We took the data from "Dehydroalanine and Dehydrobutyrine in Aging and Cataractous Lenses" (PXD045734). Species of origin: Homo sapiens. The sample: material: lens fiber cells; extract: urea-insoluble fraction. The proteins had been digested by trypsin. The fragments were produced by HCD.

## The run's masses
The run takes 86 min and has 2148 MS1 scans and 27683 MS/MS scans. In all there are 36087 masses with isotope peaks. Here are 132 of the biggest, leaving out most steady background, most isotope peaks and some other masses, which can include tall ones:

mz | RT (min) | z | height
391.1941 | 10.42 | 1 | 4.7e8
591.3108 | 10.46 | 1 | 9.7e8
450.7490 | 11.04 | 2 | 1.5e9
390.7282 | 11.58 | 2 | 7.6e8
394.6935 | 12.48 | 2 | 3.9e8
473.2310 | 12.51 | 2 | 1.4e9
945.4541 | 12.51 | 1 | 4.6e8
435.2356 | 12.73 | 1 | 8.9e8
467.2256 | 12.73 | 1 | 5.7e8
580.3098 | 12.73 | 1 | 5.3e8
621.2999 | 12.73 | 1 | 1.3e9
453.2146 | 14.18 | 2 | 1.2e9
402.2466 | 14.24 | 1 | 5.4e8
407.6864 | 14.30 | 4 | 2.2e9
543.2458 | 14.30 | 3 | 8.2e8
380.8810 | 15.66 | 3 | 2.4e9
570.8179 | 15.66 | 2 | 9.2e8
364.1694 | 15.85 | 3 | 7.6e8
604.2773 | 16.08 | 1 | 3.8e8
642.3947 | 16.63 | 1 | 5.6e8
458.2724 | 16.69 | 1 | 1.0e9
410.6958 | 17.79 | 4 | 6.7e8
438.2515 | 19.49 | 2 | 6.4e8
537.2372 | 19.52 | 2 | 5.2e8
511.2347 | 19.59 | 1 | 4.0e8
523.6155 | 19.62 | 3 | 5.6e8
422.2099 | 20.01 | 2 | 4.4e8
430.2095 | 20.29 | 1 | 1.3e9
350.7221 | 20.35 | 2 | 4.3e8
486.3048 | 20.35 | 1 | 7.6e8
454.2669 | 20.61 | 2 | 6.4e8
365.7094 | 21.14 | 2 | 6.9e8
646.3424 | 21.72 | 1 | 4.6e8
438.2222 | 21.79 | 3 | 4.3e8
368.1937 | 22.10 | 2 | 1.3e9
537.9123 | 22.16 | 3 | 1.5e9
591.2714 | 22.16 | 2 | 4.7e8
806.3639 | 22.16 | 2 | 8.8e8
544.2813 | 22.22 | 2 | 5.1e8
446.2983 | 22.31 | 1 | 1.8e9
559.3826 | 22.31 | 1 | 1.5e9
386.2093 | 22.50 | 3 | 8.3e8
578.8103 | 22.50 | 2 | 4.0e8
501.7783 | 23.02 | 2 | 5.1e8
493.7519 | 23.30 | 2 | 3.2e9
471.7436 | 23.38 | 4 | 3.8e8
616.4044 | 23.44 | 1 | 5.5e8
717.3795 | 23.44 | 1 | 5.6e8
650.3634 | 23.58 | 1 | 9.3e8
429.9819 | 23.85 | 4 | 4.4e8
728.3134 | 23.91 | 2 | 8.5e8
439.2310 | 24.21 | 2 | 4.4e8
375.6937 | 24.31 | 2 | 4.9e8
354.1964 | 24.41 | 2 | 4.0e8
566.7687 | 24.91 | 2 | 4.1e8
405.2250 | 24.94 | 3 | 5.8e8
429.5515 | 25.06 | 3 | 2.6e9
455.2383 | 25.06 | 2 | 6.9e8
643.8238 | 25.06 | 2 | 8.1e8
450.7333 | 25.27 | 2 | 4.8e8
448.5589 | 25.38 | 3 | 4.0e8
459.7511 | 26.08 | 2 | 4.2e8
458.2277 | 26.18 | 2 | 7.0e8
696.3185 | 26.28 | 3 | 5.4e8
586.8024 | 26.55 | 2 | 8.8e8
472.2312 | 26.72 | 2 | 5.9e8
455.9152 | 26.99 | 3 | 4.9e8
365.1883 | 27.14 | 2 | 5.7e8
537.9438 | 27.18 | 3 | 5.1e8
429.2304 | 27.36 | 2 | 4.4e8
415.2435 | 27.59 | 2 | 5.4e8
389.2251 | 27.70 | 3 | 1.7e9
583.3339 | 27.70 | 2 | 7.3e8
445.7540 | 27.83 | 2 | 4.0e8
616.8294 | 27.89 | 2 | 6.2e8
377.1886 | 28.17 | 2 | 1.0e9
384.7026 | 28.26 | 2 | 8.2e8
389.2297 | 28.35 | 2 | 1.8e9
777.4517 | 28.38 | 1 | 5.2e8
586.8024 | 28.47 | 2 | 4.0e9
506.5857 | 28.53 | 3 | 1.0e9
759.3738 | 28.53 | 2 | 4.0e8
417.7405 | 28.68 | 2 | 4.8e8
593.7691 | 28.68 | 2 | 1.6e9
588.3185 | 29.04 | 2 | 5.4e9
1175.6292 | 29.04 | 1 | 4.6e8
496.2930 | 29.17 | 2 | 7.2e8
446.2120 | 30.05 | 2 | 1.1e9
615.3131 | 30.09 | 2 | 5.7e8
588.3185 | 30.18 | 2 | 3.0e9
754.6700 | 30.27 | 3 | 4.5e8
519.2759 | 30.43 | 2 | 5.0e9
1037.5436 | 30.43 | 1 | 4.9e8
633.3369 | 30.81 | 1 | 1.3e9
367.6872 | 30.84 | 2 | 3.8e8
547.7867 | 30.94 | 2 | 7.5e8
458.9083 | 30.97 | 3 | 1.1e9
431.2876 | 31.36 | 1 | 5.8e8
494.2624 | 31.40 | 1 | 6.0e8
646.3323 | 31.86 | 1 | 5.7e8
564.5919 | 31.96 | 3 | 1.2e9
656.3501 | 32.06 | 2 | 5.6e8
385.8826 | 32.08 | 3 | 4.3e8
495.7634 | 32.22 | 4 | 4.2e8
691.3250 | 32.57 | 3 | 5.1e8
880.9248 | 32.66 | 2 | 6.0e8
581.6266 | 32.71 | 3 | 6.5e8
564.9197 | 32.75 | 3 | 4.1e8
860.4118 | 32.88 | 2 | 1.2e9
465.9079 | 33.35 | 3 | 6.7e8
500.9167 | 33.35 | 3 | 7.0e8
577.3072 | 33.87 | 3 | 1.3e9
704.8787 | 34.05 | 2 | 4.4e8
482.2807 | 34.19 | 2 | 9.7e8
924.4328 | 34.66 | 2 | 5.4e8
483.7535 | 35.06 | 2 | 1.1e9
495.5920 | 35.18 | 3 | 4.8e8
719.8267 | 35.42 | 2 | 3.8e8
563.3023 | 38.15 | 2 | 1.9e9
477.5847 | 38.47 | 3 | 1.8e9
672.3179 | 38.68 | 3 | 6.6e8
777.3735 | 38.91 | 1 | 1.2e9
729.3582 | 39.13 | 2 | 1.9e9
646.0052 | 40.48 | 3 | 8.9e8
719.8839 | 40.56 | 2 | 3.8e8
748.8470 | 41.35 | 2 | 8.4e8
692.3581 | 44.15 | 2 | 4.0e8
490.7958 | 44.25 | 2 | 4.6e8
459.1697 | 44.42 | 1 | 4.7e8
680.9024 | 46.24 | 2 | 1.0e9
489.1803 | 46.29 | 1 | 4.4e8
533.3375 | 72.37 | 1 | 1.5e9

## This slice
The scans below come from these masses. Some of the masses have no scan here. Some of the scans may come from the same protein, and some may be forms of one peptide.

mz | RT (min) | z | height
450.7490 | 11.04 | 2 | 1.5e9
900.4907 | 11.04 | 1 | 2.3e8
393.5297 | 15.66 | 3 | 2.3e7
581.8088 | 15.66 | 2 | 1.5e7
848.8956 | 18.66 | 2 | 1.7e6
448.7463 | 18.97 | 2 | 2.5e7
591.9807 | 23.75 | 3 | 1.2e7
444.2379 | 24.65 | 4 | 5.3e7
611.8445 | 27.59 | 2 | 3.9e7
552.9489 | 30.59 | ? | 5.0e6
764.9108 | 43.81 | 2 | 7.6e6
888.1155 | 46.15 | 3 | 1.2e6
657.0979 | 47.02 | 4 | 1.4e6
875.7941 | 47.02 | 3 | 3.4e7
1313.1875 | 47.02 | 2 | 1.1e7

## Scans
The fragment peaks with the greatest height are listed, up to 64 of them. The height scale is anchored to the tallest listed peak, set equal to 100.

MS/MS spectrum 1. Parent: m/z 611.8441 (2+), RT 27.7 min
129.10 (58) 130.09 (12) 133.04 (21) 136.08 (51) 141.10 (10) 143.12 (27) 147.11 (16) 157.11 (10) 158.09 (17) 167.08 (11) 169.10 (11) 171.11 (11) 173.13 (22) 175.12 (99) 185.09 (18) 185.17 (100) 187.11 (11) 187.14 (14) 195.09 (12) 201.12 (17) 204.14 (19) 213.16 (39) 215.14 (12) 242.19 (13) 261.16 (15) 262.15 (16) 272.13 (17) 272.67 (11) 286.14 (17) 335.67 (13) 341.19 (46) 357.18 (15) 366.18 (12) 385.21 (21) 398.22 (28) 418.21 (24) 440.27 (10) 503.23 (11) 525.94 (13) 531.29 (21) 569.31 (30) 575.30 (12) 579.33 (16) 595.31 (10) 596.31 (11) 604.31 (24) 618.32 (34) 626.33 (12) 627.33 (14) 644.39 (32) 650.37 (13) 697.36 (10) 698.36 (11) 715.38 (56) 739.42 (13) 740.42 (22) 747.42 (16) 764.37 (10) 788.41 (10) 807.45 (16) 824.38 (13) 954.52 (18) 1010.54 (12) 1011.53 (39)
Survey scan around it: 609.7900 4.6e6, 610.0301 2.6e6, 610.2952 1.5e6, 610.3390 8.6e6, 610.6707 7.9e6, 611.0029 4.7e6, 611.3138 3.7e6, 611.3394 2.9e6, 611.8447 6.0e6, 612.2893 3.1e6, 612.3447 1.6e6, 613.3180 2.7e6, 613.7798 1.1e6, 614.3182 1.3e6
Likeliest peptide: VLGDVIE(+57.02)VHGK
Assignment confidence: 0.65
Alternatives: VLGDVIEVH(+57.02)GK (prob. 0.10)
The doubt is over which residue is modified.
Fragment assignments for the first candidate:
129.10  y1-H2O
130.09  y1-NH3
147.11  y1
185.17  a2
187.11  y2-NH3
204.14  y2
213.16  b2
242.19  a3
272.13  internal GDV
286.14  internal LGD
341.19  y3
385.21  b4
440.27  y4
626.33  y5
739.42  y6
1010.54  y9

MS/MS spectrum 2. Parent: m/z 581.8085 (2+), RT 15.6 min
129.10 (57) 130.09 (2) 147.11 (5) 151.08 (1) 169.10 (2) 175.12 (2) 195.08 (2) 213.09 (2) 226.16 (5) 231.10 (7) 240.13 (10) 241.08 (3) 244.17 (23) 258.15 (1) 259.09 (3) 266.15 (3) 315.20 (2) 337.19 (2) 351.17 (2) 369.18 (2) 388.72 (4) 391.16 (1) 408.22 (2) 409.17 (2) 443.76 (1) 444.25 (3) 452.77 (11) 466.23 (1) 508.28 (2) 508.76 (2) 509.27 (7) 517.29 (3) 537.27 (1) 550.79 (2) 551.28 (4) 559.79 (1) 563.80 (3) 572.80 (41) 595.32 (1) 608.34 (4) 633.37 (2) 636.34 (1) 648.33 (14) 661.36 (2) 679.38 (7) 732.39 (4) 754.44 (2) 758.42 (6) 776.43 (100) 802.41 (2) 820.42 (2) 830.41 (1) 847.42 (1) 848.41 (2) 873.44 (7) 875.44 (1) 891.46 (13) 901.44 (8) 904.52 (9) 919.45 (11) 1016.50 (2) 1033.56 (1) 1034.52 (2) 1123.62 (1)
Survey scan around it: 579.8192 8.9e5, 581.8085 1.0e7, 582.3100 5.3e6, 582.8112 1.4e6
Likeliest peptide: none found

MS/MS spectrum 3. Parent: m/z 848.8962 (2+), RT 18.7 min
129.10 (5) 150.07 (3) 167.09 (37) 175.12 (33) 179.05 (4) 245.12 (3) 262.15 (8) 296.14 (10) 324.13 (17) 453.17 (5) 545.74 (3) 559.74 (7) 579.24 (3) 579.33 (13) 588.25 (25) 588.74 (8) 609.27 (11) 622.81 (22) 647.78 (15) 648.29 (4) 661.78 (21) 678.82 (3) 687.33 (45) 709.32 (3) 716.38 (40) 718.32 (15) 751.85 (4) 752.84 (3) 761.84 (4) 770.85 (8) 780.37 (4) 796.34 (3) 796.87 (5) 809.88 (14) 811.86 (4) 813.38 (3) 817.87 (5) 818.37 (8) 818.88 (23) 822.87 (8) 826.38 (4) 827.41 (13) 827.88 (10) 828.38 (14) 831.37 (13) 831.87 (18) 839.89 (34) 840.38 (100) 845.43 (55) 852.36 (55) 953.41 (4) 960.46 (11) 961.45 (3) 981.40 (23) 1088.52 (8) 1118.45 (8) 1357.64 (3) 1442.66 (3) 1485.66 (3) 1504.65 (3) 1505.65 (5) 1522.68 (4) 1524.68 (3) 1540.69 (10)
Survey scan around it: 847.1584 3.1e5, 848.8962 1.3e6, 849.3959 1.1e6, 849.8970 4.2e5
Likeliest peptide: H(+57.02)EERQDEHGFISR
Assignment confidence: 0.40
Alternatives: (+57.02)-HEERQDEHGFISR (prob. 0.30)
The doubt is over which residue is modified.
Fragment assignments for the first candidate:
167.09  a1
175.12  y1
245.12  y2-NH3
262.15  y2
296.14  a2
324.13  b2
453.17  b3
559.74  b8(2+)
579.24  b9-H2O(2+)
579.33  y5
588.25  b9(2+)
609.27  b4
622.81  y10(2+)
661.78  b10(2+)
678.82  y11-NH3(2+)
687.33  y11(2+)
709.32  b11-H2O(2+)
716.38  y6
718.32  b11(2+)
751.85  y12(2+)
752.84  b12-H2O(2+)
761.84  b12(2+)
827.41  y7-H2O
839.89  precursor-H2O(2+)
840.38  precursor-NH3(2+)
845.43  y7
852.36  b6
953.41  a7
960.46  y8
981.40  b7
1088.52  y9
1118.45  b8
1485.66  y12-NH3
1504.65  b12-H2O
1505.65  b12-NH3
1522.68  b12

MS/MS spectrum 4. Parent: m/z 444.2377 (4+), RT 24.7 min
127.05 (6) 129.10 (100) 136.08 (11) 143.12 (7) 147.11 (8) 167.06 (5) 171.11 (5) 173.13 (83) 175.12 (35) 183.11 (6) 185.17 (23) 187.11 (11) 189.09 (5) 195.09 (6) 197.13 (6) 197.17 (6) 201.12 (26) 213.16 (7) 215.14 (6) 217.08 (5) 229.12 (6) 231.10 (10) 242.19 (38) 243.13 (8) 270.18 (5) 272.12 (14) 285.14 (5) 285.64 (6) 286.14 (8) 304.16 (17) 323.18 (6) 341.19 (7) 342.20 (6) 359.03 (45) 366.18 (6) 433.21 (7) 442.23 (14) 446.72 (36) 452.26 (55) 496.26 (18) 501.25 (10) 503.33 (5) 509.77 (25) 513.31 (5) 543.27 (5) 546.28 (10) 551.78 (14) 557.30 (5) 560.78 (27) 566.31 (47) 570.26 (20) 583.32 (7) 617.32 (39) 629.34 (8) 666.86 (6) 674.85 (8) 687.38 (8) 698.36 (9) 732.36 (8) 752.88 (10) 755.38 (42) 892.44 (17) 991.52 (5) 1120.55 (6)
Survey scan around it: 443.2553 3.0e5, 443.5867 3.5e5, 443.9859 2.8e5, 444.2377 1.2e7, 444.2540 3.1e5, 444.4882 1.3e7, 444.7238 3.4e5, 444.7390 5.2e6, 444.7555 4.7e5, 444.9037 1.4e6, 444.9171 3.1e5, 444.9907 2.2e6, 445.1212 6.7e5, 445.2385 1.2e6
Likeliest peptide: (+57.02)-VLGDVIEVHGKHEER
Assignment confidence: 0.55
Alternatives: VLGD(+57.02)VIEVHGKHEER (prob. 0.30)
The doubt is over which residue is modified.
Fragment assignments for the first candidate:
129.10  a1
143.12  internal LG-CO
171.11  internal LG
175.12  y1
185.17  internal VI-CO
195.09  internal HG
201.12  internal EV-CO
213.16  internal VI
215.14  internal IE-CO
229.12  internal EV
242.19  a2
243.13  internal IE
270.18  b2
272.12  internal GDV
285.64  y4(2+)
286.14  internal LGD
304.16  y2
323.18  internal HGK
342.20  internal VIE
366.18  internal EVH
433.21  y3
442.23  b4
446.72  y7(2+)
496.26  y8(2+)
551.78  y9-H2O(2+)
560.78  y9(2+)
570.26  y4
617.32  y10(2+)
666.86  y11(2+)
698.36  y5
752.88  y13(2+)
755.38  y6
892.44  y7
991.52  y8
1120.55  y9

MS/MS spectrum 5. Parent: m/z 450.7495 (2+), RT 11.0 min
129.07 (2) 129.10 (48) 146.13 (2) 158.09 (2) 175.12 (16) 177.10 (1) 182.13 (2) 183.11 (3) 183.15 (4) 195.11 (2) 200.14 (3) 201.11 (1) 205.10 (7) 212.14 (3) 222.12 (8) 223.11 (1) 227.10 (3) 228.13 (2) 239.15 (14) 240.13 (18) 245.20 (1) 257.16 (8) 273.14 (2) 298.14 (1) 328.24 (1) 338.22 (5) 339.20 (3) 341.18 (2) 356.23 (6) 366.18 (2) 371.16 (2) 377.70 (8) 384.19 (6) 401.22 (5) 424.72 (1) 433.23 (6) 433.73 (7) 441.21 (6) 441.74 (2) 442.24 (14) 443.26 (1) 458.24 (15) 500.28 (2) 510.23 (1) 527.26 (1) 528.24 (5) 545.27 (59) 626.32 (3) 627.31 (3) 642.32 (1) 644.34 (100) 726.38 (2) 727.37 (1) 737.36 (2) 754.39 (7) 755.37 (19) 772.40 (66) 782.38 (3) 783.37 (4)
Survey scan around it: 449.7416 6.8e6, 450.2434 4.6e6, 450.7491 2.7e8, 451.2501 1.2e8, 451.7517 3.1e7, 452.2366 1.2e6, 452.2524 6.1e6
Likeliest peptide: KQVSGPER
Assignment confidence: 0.99
Fragment assignments:
158.09  y1-NH3
175.12  y1
200.14  internal QV-CO
227.10  internal PE
228.13  internal QV
239.15  b2-H2O
240.13  b2-NH3
257.16  b2
273.14  y5(2+)
328.24  a3
338.22  b3-H2O
339.20  b3-NH3
341.18  internal VSGP
356.23  b3
371.16  internal SGPE
377.70  y7-H2O(2+)
384.19  y3-NH3
401.22  y3
441.21  y4-NH3
441.74  precursor-H2O(2+)
442.24  precursor-NH3(2+)
443.26  b4
458.24  y4
500.28  b5
527.26  y5-H2O
528.24  y5-NH3
545.27  y5
627.31  y6-NH3
644.34  y6
726.38  b7
754.39  y7-H2O
755.37  y7-NH3
772.40  y7

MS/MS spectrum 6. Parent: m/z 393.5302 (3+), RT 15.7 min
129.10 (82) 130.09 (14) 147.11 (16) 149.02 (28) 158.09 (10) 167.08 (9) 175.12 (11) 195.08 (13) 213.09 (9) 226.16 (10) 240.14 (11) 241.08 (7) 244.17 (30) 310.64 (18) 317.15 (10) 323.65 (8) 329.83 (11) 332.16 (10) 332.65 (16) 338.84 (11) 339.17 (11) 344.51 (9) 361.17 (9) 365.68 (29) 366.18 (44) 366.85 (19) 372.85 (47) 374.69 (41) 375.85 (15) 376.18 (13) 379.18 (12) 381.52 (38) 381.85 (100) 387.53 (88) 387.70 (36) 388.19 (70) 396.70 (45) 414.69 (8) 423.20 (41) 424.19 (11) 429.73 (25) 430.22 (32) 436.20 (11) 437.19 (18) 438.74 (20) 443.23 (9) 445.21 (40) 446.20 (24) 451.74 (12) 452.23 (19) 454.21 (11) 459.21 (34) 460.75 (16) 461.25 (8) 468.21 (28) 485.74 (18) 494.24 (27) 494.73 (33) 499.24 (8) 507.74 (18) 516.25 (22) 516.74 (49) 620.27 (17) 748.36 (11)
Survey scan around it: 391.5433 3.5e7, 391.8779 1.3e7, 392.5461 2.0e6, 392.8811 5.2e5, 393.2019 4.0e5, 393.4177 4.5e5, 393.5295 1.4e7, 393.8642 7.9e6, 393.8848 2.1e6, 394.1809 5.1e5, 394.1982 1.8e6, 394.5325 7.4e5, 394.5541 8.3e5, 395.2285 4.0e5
Likeliest peptide: not identified

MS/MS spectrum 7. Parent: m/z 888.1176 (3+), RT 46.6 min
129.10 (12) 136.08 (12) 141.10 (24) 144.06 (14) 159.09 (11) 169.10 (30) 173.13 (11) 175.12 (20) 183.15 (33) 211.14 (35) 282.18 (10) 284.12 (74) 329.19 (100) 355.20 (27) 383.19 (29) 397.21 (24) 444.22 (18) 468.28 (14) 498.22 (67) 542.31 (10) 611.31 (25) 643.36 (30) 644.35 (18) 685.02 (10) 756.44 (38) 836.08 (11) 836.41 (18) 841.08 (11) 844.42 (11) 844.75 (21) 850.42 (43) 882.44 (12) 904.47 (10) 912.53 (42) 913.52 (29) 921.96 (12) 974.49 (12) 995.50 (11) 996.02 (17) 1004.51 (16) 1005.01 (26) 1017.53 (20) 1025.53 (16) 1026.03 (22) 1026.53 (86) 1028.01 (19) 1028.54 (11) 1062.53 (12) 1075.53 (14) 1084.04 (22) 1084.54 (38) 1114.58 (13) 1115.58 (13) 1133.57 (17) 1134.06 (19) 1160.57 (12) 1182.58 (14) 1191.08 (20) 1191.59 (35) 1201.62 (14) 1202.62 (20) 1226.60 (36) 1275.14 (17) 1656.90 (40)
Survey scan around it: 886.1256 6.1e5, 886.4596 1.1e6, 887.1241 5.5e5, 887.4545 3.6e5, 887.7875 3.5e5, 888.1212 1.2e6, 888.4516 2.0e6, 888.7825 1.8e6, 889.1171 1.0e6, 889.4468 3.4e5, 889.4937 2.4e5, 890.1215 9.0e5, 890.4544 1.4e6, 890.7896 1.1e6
Likeliest peptide: unknown

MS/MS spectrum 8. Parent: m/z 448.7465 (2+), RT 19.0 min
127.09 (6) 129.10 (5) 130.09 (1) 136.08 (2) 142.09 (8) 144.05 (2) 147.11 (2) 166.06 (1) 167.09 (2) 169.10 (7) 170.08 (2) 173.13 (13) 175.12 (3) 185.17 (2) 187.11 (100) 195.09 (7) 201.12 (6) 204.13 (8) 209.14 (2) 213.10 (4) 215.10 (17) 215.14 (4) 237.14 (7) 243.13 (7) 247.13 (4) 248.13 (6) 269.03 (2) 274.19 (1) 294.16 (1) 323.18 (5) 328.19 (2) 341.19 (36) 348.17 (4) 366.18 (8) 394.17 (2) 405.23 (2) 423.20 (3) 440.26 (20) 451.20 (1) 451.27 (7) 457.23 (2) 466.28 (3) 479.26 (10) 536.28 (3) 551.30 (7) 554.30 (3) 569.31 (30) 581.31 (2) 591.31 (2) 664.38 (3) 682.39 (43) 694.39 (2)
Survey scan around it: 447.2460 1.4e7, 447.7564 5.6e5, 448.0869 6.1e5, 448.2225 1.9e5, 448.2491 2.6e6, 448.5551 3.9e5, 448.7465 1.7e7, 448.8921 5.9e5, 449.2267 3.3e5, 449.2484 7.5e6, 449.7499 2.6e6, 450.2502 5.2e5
Likeliest peptide: DVIEVHGK
Assignment confidence: 0.99
Fragment assignments:
129.10  y1-H2O
130.09  y1-NH3
147.11  y1
167.09  internal HG-CO
187.11  a2
195.09  internal HG
204.13  y2
209.14  internal VH-CO
215.10  b2
215.14  internal IE-CO
237.14  internal VH
243.13  internal IE
294.16  internal VHG
323.18  y3-H2O
328.19  b3
341.19  y3
348.17  internal EVH-H2O
366.18  internal EVH
423.20  internal EVHG
440.26  y4
457.23  b4
479.26  internal IEVH
551.30  y5-H2O
569.31  y5
664.38  y6-H2O
682.39  y6

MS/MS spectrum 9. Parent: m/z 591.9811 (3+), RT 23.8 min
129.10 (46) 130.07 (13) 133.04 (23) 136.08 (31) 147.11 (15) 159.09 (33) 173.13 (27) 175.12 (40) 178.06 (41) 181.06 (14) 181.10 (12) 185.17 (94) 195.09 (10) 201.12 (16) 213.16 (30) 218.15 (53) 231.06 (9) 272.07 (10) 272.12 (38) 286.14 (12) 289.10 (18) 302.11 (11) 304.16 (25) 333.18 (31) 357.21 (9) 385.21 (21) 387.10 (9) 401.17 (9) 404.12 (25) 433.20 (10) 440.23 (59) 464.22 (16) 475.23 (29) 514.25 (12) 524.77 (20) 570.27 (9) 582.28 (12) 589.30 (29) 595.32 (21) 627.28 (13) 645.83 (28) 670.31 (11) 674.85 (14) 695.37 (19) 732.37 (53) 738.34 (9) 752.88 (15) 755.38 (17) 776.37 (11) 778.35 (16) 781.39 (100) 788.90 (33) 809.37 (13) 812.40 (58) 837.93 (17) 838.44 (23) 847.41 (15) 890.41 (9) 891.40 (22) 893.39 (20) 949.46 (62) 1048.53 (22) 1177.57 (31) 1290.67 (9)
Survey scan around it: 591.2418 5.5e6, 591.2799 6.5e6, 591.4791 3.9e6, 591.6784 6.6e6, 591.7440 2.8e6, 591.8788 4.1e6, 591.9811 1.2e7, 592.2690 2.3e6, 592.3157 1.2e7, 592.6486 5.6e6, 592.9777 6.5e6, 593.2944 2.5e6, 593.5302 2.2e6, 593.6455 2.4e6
Likeliest peptide: VLGDVIEVHGKH(+57.02)EER
Assignment confidence: 0.55
Alternatives: VLGDVIEVHGK(+57.02)HEER (prob. 0.15)
The doubt is over which residue is modified.
Fragment assignments for the first candidate:
175.12  y1
185.17  a2
195.09  internal HG
213.16  b2
272.12  internal GDV
286.14  internal LGD
304.16  y2
357.21  a4
385.21  b4
433.20  y3
475.23  y7(2+)
524.77  y8(2+)
645.83  y10(2+)
695.37  y11(2+)
752.88  y12(2+)
755.38  y5
781.39  y13(2+)
812.40  y6
837.93  y14(2+)
838.44  y14(2+) iso1
949.46  y7
1048.53  y8
1177.57  y9
1290.67  y10

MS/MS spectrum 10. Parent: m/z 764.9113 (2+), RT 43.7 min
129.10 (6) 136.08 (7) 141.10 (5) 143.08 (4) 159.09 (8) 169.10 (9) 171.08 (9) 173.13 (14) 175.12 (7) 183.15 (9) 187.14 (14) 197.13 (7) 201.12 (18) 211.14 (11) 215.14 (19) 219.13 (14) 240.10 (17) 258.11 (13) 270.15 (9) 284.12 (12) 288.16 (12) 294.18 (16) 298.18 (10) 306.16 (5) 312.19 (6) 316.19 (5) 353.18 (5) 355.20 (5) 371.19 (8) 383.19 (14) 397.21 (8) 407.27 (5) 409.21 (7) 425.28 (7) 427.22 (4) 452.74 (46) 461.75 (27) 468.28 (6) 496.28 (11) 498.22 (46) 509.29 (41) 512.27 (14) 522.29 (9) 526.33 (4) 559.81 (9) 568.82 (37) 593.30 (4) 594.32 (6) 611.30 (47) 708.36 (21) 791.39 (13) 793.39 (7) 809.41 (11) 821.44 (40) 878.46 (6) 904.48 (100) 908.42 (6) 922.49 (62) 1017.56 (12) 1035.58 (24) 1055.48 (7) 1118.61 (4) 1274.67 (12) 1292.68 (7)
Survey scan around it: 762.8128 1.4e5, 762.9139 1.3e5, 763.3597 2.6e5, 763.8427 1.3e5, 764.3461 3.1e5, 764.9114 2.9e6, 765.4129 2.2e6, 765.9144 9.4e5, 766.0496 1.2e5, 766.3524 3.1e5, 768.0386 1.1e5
Likeliest peptide: IPADVDPLTITSSLS
Assignment confidence: 0.99
Fragment assignments:
141.10  internal PA-CO
169.10  internal PA
183.15  a2
187.14  internal LT-CO
197.13  internal LT-H2O
201.12  y2-H2O
211.14  b2
215.14  internal LT
219.13  y2
284.12  internal PAD
288.16  y3-H2O
294.18  internal PLT-H2O
298.18  internal TIT-H2O
306.16  y3
312.19  internal PLT
316.19  internal TIT
383.19  internal PADV
397.21  b4
425.28  internal PLTI
468.28  a5
496.28  b5
498.22  internal PADVD
593.30  b6-H2O
611.30  b6
708.36  b7
821.44  b8
904.48  b9-H2O
922.49  b9
1017.56  b10-H2O
1035.58  b10
1118.61  b11-H2O
1292.68  b13-H2O

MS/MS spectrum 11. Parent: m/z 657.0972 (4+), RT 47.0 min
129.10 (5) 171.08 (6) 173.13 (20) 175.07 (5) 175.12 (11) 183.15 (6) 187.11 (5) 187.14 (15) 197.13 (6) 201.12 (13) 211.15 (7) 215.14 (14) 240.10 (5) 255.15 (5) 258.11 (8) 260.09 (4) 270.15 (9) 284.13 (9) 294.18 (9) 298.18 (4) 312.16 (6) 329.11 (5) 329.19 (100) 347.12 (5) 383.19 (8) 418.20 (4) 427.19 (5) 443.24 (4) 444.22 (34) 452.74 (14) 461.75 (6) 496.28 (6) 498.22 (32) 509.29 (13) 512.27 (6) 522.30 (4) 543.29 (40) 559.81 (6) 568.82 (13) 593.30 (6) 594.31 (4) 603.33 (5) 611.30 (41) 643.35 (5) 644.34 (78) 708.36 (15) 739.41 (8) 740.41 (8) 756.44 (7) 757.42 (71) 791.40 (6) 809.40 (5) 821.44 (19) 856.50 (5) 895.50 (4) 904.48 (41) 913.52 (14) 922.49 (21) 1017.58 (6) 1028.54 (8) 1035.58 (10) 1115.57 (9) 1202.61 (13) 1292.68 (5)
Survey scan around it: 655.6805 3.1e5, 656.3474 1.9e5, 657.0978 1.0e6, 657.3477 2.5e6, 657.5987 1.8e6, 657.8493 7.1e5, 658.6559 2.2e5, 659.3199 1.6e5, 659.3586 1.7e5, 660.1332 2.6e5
Relative to scan 10, the neutral mass is about 1096.55 Da heavier. The peaks in common include scan 10's b2, b5, b6, b7, b8, b9 and b10.
Likeliest peptide: IPADVDPLTITSSLSSDGVLTVN(+0.98)GPR
Assignment confidence: 0.98
Fragment assignments:
173.13  internal SL-CO
175.07  internal SS
175.12  y1
183.15  a2
187.14  internal LT-CO
197.13  internal LT-H2O
201.12  internal SL
211.15  b2
215.14  internal LT
255.15  y2-NH3
260.09  internal SDG
284.13  internal PAD
312.16  y3-NH3
329.19  y3
347.12  internal SSDG
383.19  internal PADV
427.19  y4-NH3
444.22  y4
496.28  b5
498.22  internal PADVD
543.29  y5
593.30  b6-H2O
611.30  b6
644.34  y6
708.36  b7
739.41  y7-H2O
757.42  y7
821.44  b8
856.50  y8
895.50  y9-H2O
904.48  b9-H2O
913.52  y9
922.49  b9
1028.54  y10
1035.58  b10
1115.57  y11
1202.61  y12
1292.68  b13-H2O

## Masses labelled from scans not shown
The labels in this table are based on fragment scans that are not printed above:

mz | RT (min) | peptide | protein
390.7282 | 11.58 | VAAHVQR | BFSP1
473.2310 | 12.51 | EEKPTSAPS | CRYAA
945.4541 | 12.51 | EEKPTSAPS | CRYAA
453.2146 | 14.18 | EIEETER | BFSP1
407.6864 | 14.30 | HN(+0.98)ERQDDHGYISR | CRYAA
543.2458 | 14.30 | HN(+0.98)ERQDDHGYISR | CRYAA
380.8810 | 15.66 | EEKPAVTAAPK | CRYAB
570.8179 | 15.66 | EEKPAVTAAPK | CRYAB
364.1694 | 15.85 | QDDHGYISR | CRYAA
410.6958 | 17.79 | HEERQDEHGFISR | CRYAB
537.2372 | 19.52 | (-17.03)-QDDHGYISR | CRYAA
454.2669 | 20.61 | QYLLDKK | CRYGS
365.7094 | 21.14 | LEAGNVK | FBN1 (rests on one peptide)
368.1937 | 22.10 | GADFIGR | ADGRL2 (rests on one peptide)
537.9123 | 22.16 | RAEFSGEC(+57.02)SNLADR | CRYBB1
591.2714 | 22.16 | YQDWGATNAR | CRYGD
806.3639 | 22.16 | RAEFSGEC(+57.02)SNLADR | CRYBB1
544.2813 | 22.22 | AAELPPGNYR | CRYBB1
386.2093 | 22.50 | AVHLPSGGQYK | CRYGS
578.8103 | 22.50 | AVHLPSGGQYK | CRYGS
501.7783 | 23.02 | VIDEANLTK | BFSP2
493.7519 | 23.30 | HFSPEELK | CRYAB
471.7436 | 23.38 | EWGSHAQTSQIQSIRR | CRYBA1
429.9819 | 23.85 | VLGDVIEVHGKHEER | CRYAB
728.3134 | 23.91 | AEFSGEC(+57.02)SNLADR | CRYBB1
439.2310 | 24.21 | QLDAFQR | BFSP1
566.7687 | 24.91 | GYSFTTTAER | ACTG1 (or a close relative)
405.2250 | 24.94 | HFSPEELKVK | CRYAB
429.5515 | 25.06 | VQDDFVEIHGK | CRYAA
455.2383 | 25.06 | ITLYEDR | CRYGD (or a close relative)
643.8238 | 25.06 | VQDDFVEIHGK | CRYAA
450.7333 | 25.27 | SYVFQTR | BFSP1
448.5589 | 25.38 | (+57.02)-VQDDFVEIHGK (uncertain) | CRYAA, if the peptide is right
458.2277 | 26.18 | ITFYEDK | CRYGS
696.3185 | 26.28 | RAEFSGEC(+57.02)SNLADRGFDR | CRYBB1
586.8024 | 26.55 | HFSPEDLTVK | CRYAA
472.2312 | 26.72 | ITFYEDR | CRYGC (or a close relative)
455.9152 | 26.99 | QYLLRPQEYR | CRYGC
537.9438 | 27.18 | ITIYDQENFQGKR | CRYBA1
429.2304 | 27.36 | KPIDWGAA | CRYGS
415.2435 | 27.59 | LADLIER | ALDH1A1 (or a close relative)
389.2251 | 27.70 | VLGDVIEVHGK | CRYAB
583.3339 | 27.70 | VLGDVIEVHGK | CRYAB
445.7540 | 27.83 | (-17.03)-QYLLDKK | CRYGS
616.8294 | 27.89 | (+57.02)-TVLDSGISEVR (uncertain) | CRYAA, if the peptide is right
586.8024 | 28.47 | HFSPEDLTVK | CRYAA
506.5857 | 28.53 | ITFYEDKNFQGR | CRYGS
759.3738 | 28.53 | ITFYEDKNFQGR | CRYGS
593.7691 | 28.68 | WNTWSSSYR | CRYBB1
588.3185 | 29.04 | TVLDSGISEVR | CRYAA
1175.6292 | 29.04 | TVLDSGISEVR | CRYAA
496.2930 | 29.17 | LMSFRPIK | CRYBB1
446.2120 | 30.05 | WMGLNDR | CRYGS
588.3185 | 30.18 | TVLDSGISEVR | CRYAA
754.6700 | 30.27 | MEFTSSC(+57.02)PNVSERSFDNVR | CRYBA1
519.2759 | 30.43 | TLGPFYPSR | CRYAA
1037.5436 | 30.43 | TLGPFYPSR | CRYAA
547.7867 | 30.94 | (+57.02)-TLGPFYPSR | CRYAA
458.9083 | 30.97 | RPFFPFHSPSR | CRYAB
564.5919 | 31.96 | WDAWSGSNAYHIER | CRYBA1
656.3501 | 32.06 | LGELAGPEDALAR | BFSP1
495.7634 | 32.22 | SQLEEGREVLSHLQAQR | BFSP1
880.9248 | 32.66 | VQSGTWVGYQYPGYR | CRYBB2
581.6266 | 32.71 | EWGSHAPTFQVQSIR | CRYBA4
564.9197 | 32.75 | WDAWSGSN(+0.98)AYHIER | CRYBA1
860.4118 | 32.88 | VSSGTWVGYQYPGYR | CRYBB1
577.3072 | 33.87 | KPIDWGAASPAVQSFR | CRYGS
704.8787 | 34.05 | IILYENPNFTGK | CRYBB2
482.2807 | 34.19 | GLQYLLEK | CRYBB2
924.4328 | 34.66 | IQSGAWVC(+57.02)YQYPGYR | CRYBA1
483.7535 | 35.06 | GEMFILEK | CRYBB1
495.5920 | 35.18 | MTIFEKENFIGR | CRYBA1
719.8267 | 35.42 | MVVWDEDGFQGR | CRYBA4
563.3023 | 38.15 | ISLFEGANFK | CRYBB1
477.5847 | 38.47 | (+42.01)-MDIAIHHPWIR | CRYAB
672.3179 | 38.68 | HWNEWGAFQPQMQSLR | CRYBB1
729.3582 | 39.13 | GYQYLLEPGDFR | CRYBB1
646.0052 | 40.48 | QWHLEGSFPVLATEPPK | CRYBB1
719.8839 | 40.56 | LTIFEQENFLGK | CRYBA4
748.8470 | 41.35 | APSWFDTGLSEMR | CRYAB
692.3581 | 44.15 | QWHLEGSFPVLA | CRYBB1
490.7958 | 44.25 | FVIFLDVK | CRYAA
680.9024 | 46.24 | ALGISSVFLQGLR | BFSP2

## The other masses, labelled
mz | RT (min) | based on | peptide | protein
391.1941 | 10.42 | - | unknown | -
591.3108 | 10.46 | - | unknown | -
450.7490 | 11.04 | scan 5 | KQVSGPER | CRYAB
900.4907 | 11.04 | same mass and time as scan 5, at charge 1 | KQVSGPER | CRYAB
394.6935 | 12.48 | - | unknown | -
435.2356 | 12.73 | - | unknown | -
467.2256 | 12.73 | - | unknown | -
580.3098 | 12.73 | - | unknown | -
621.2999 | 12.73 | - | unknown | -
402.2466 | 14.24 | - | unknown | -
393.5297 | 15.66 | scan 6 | unknown | -
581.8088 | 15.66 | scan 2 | unknown | -
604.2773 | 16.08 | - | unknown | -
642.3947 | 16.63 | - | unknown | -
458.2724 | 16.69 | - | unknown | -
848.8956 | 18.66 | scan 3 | H(+57.02)EERQDEHGFISR (only a guess) | CRYAB, if the peptide is right
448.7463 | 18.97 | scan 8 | DVIEVHGK | CRYAB
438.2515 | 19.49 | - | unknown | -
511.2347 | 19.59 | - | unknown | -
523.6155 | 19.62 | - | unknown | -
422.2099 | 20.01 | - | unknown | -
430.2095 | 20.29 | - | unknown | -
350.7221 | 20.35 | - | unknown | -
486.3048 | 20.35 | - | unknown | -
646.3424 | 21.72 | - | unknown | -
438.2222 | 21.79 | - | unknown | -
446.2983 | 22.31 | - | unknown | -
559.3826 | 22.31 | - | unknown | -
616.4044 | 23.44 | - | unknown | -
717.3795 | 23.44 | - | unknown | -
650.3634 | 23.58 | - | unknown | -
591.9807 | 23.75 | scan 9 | VLGDVIEVHGKH(+57.02)EER (uncertain) | CRYAB, if the peptide is right
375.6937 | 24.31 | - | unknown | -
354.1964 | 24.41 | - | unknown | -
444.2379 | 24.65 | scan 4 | (+57.02)-VLGDVIEVHGKHEER (site uncertain) | CRYAB
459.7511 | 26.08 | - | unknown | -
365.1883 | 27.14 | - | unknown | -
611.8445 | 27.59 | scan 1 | VLGDVIE(+57.02)VHGK (uncertain) | CRYAB, if the peptide is right
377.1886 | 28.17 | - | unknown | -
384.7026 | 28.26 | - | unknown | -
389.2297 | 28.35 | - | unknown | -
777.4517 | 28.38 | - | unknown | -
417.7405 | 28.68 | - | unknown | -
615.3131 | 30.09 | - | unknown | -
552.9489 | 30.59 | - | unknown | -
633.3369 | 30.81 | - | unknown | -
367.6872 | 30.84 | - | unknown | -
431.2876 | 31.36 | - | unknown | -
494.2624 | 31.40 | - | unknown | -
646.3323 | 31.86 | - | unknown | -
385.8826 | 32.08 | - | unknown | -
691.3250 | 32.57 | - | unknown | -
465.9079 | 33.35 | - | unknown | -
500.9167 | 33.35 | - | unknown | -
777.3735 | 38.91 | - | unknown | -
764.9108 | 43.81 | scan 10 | IPADVDPLTITSSLS | CRYAB
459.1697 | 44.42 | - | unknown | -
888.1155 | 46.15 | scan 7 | unknown | -
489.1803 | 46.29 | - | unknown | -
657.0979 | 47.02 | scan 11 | IPADVDPLTITSSLSSDGVLTVN(+0.98)GPR | CRYAB
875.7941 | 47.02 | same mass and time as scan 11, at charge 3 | IPADVDPLTITSSLSSDGVLTVN(+0.98)GPR | CRYAB
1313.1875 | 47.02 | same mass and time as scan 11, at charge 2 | IPADVDPLTITSSLSSDGVLTVN(+0.98)GPR | CRYAB
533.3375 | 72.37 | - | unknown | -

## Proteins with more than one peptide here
- Scans 4, 5, 8, 10 and 11: 5 peptides of Alpha-crystallin B chain (CRYAB, P02511). These scans cover residues 93-107 and 124-157 of its 175 residues. Scans 1, 3 and 9 may belong here too.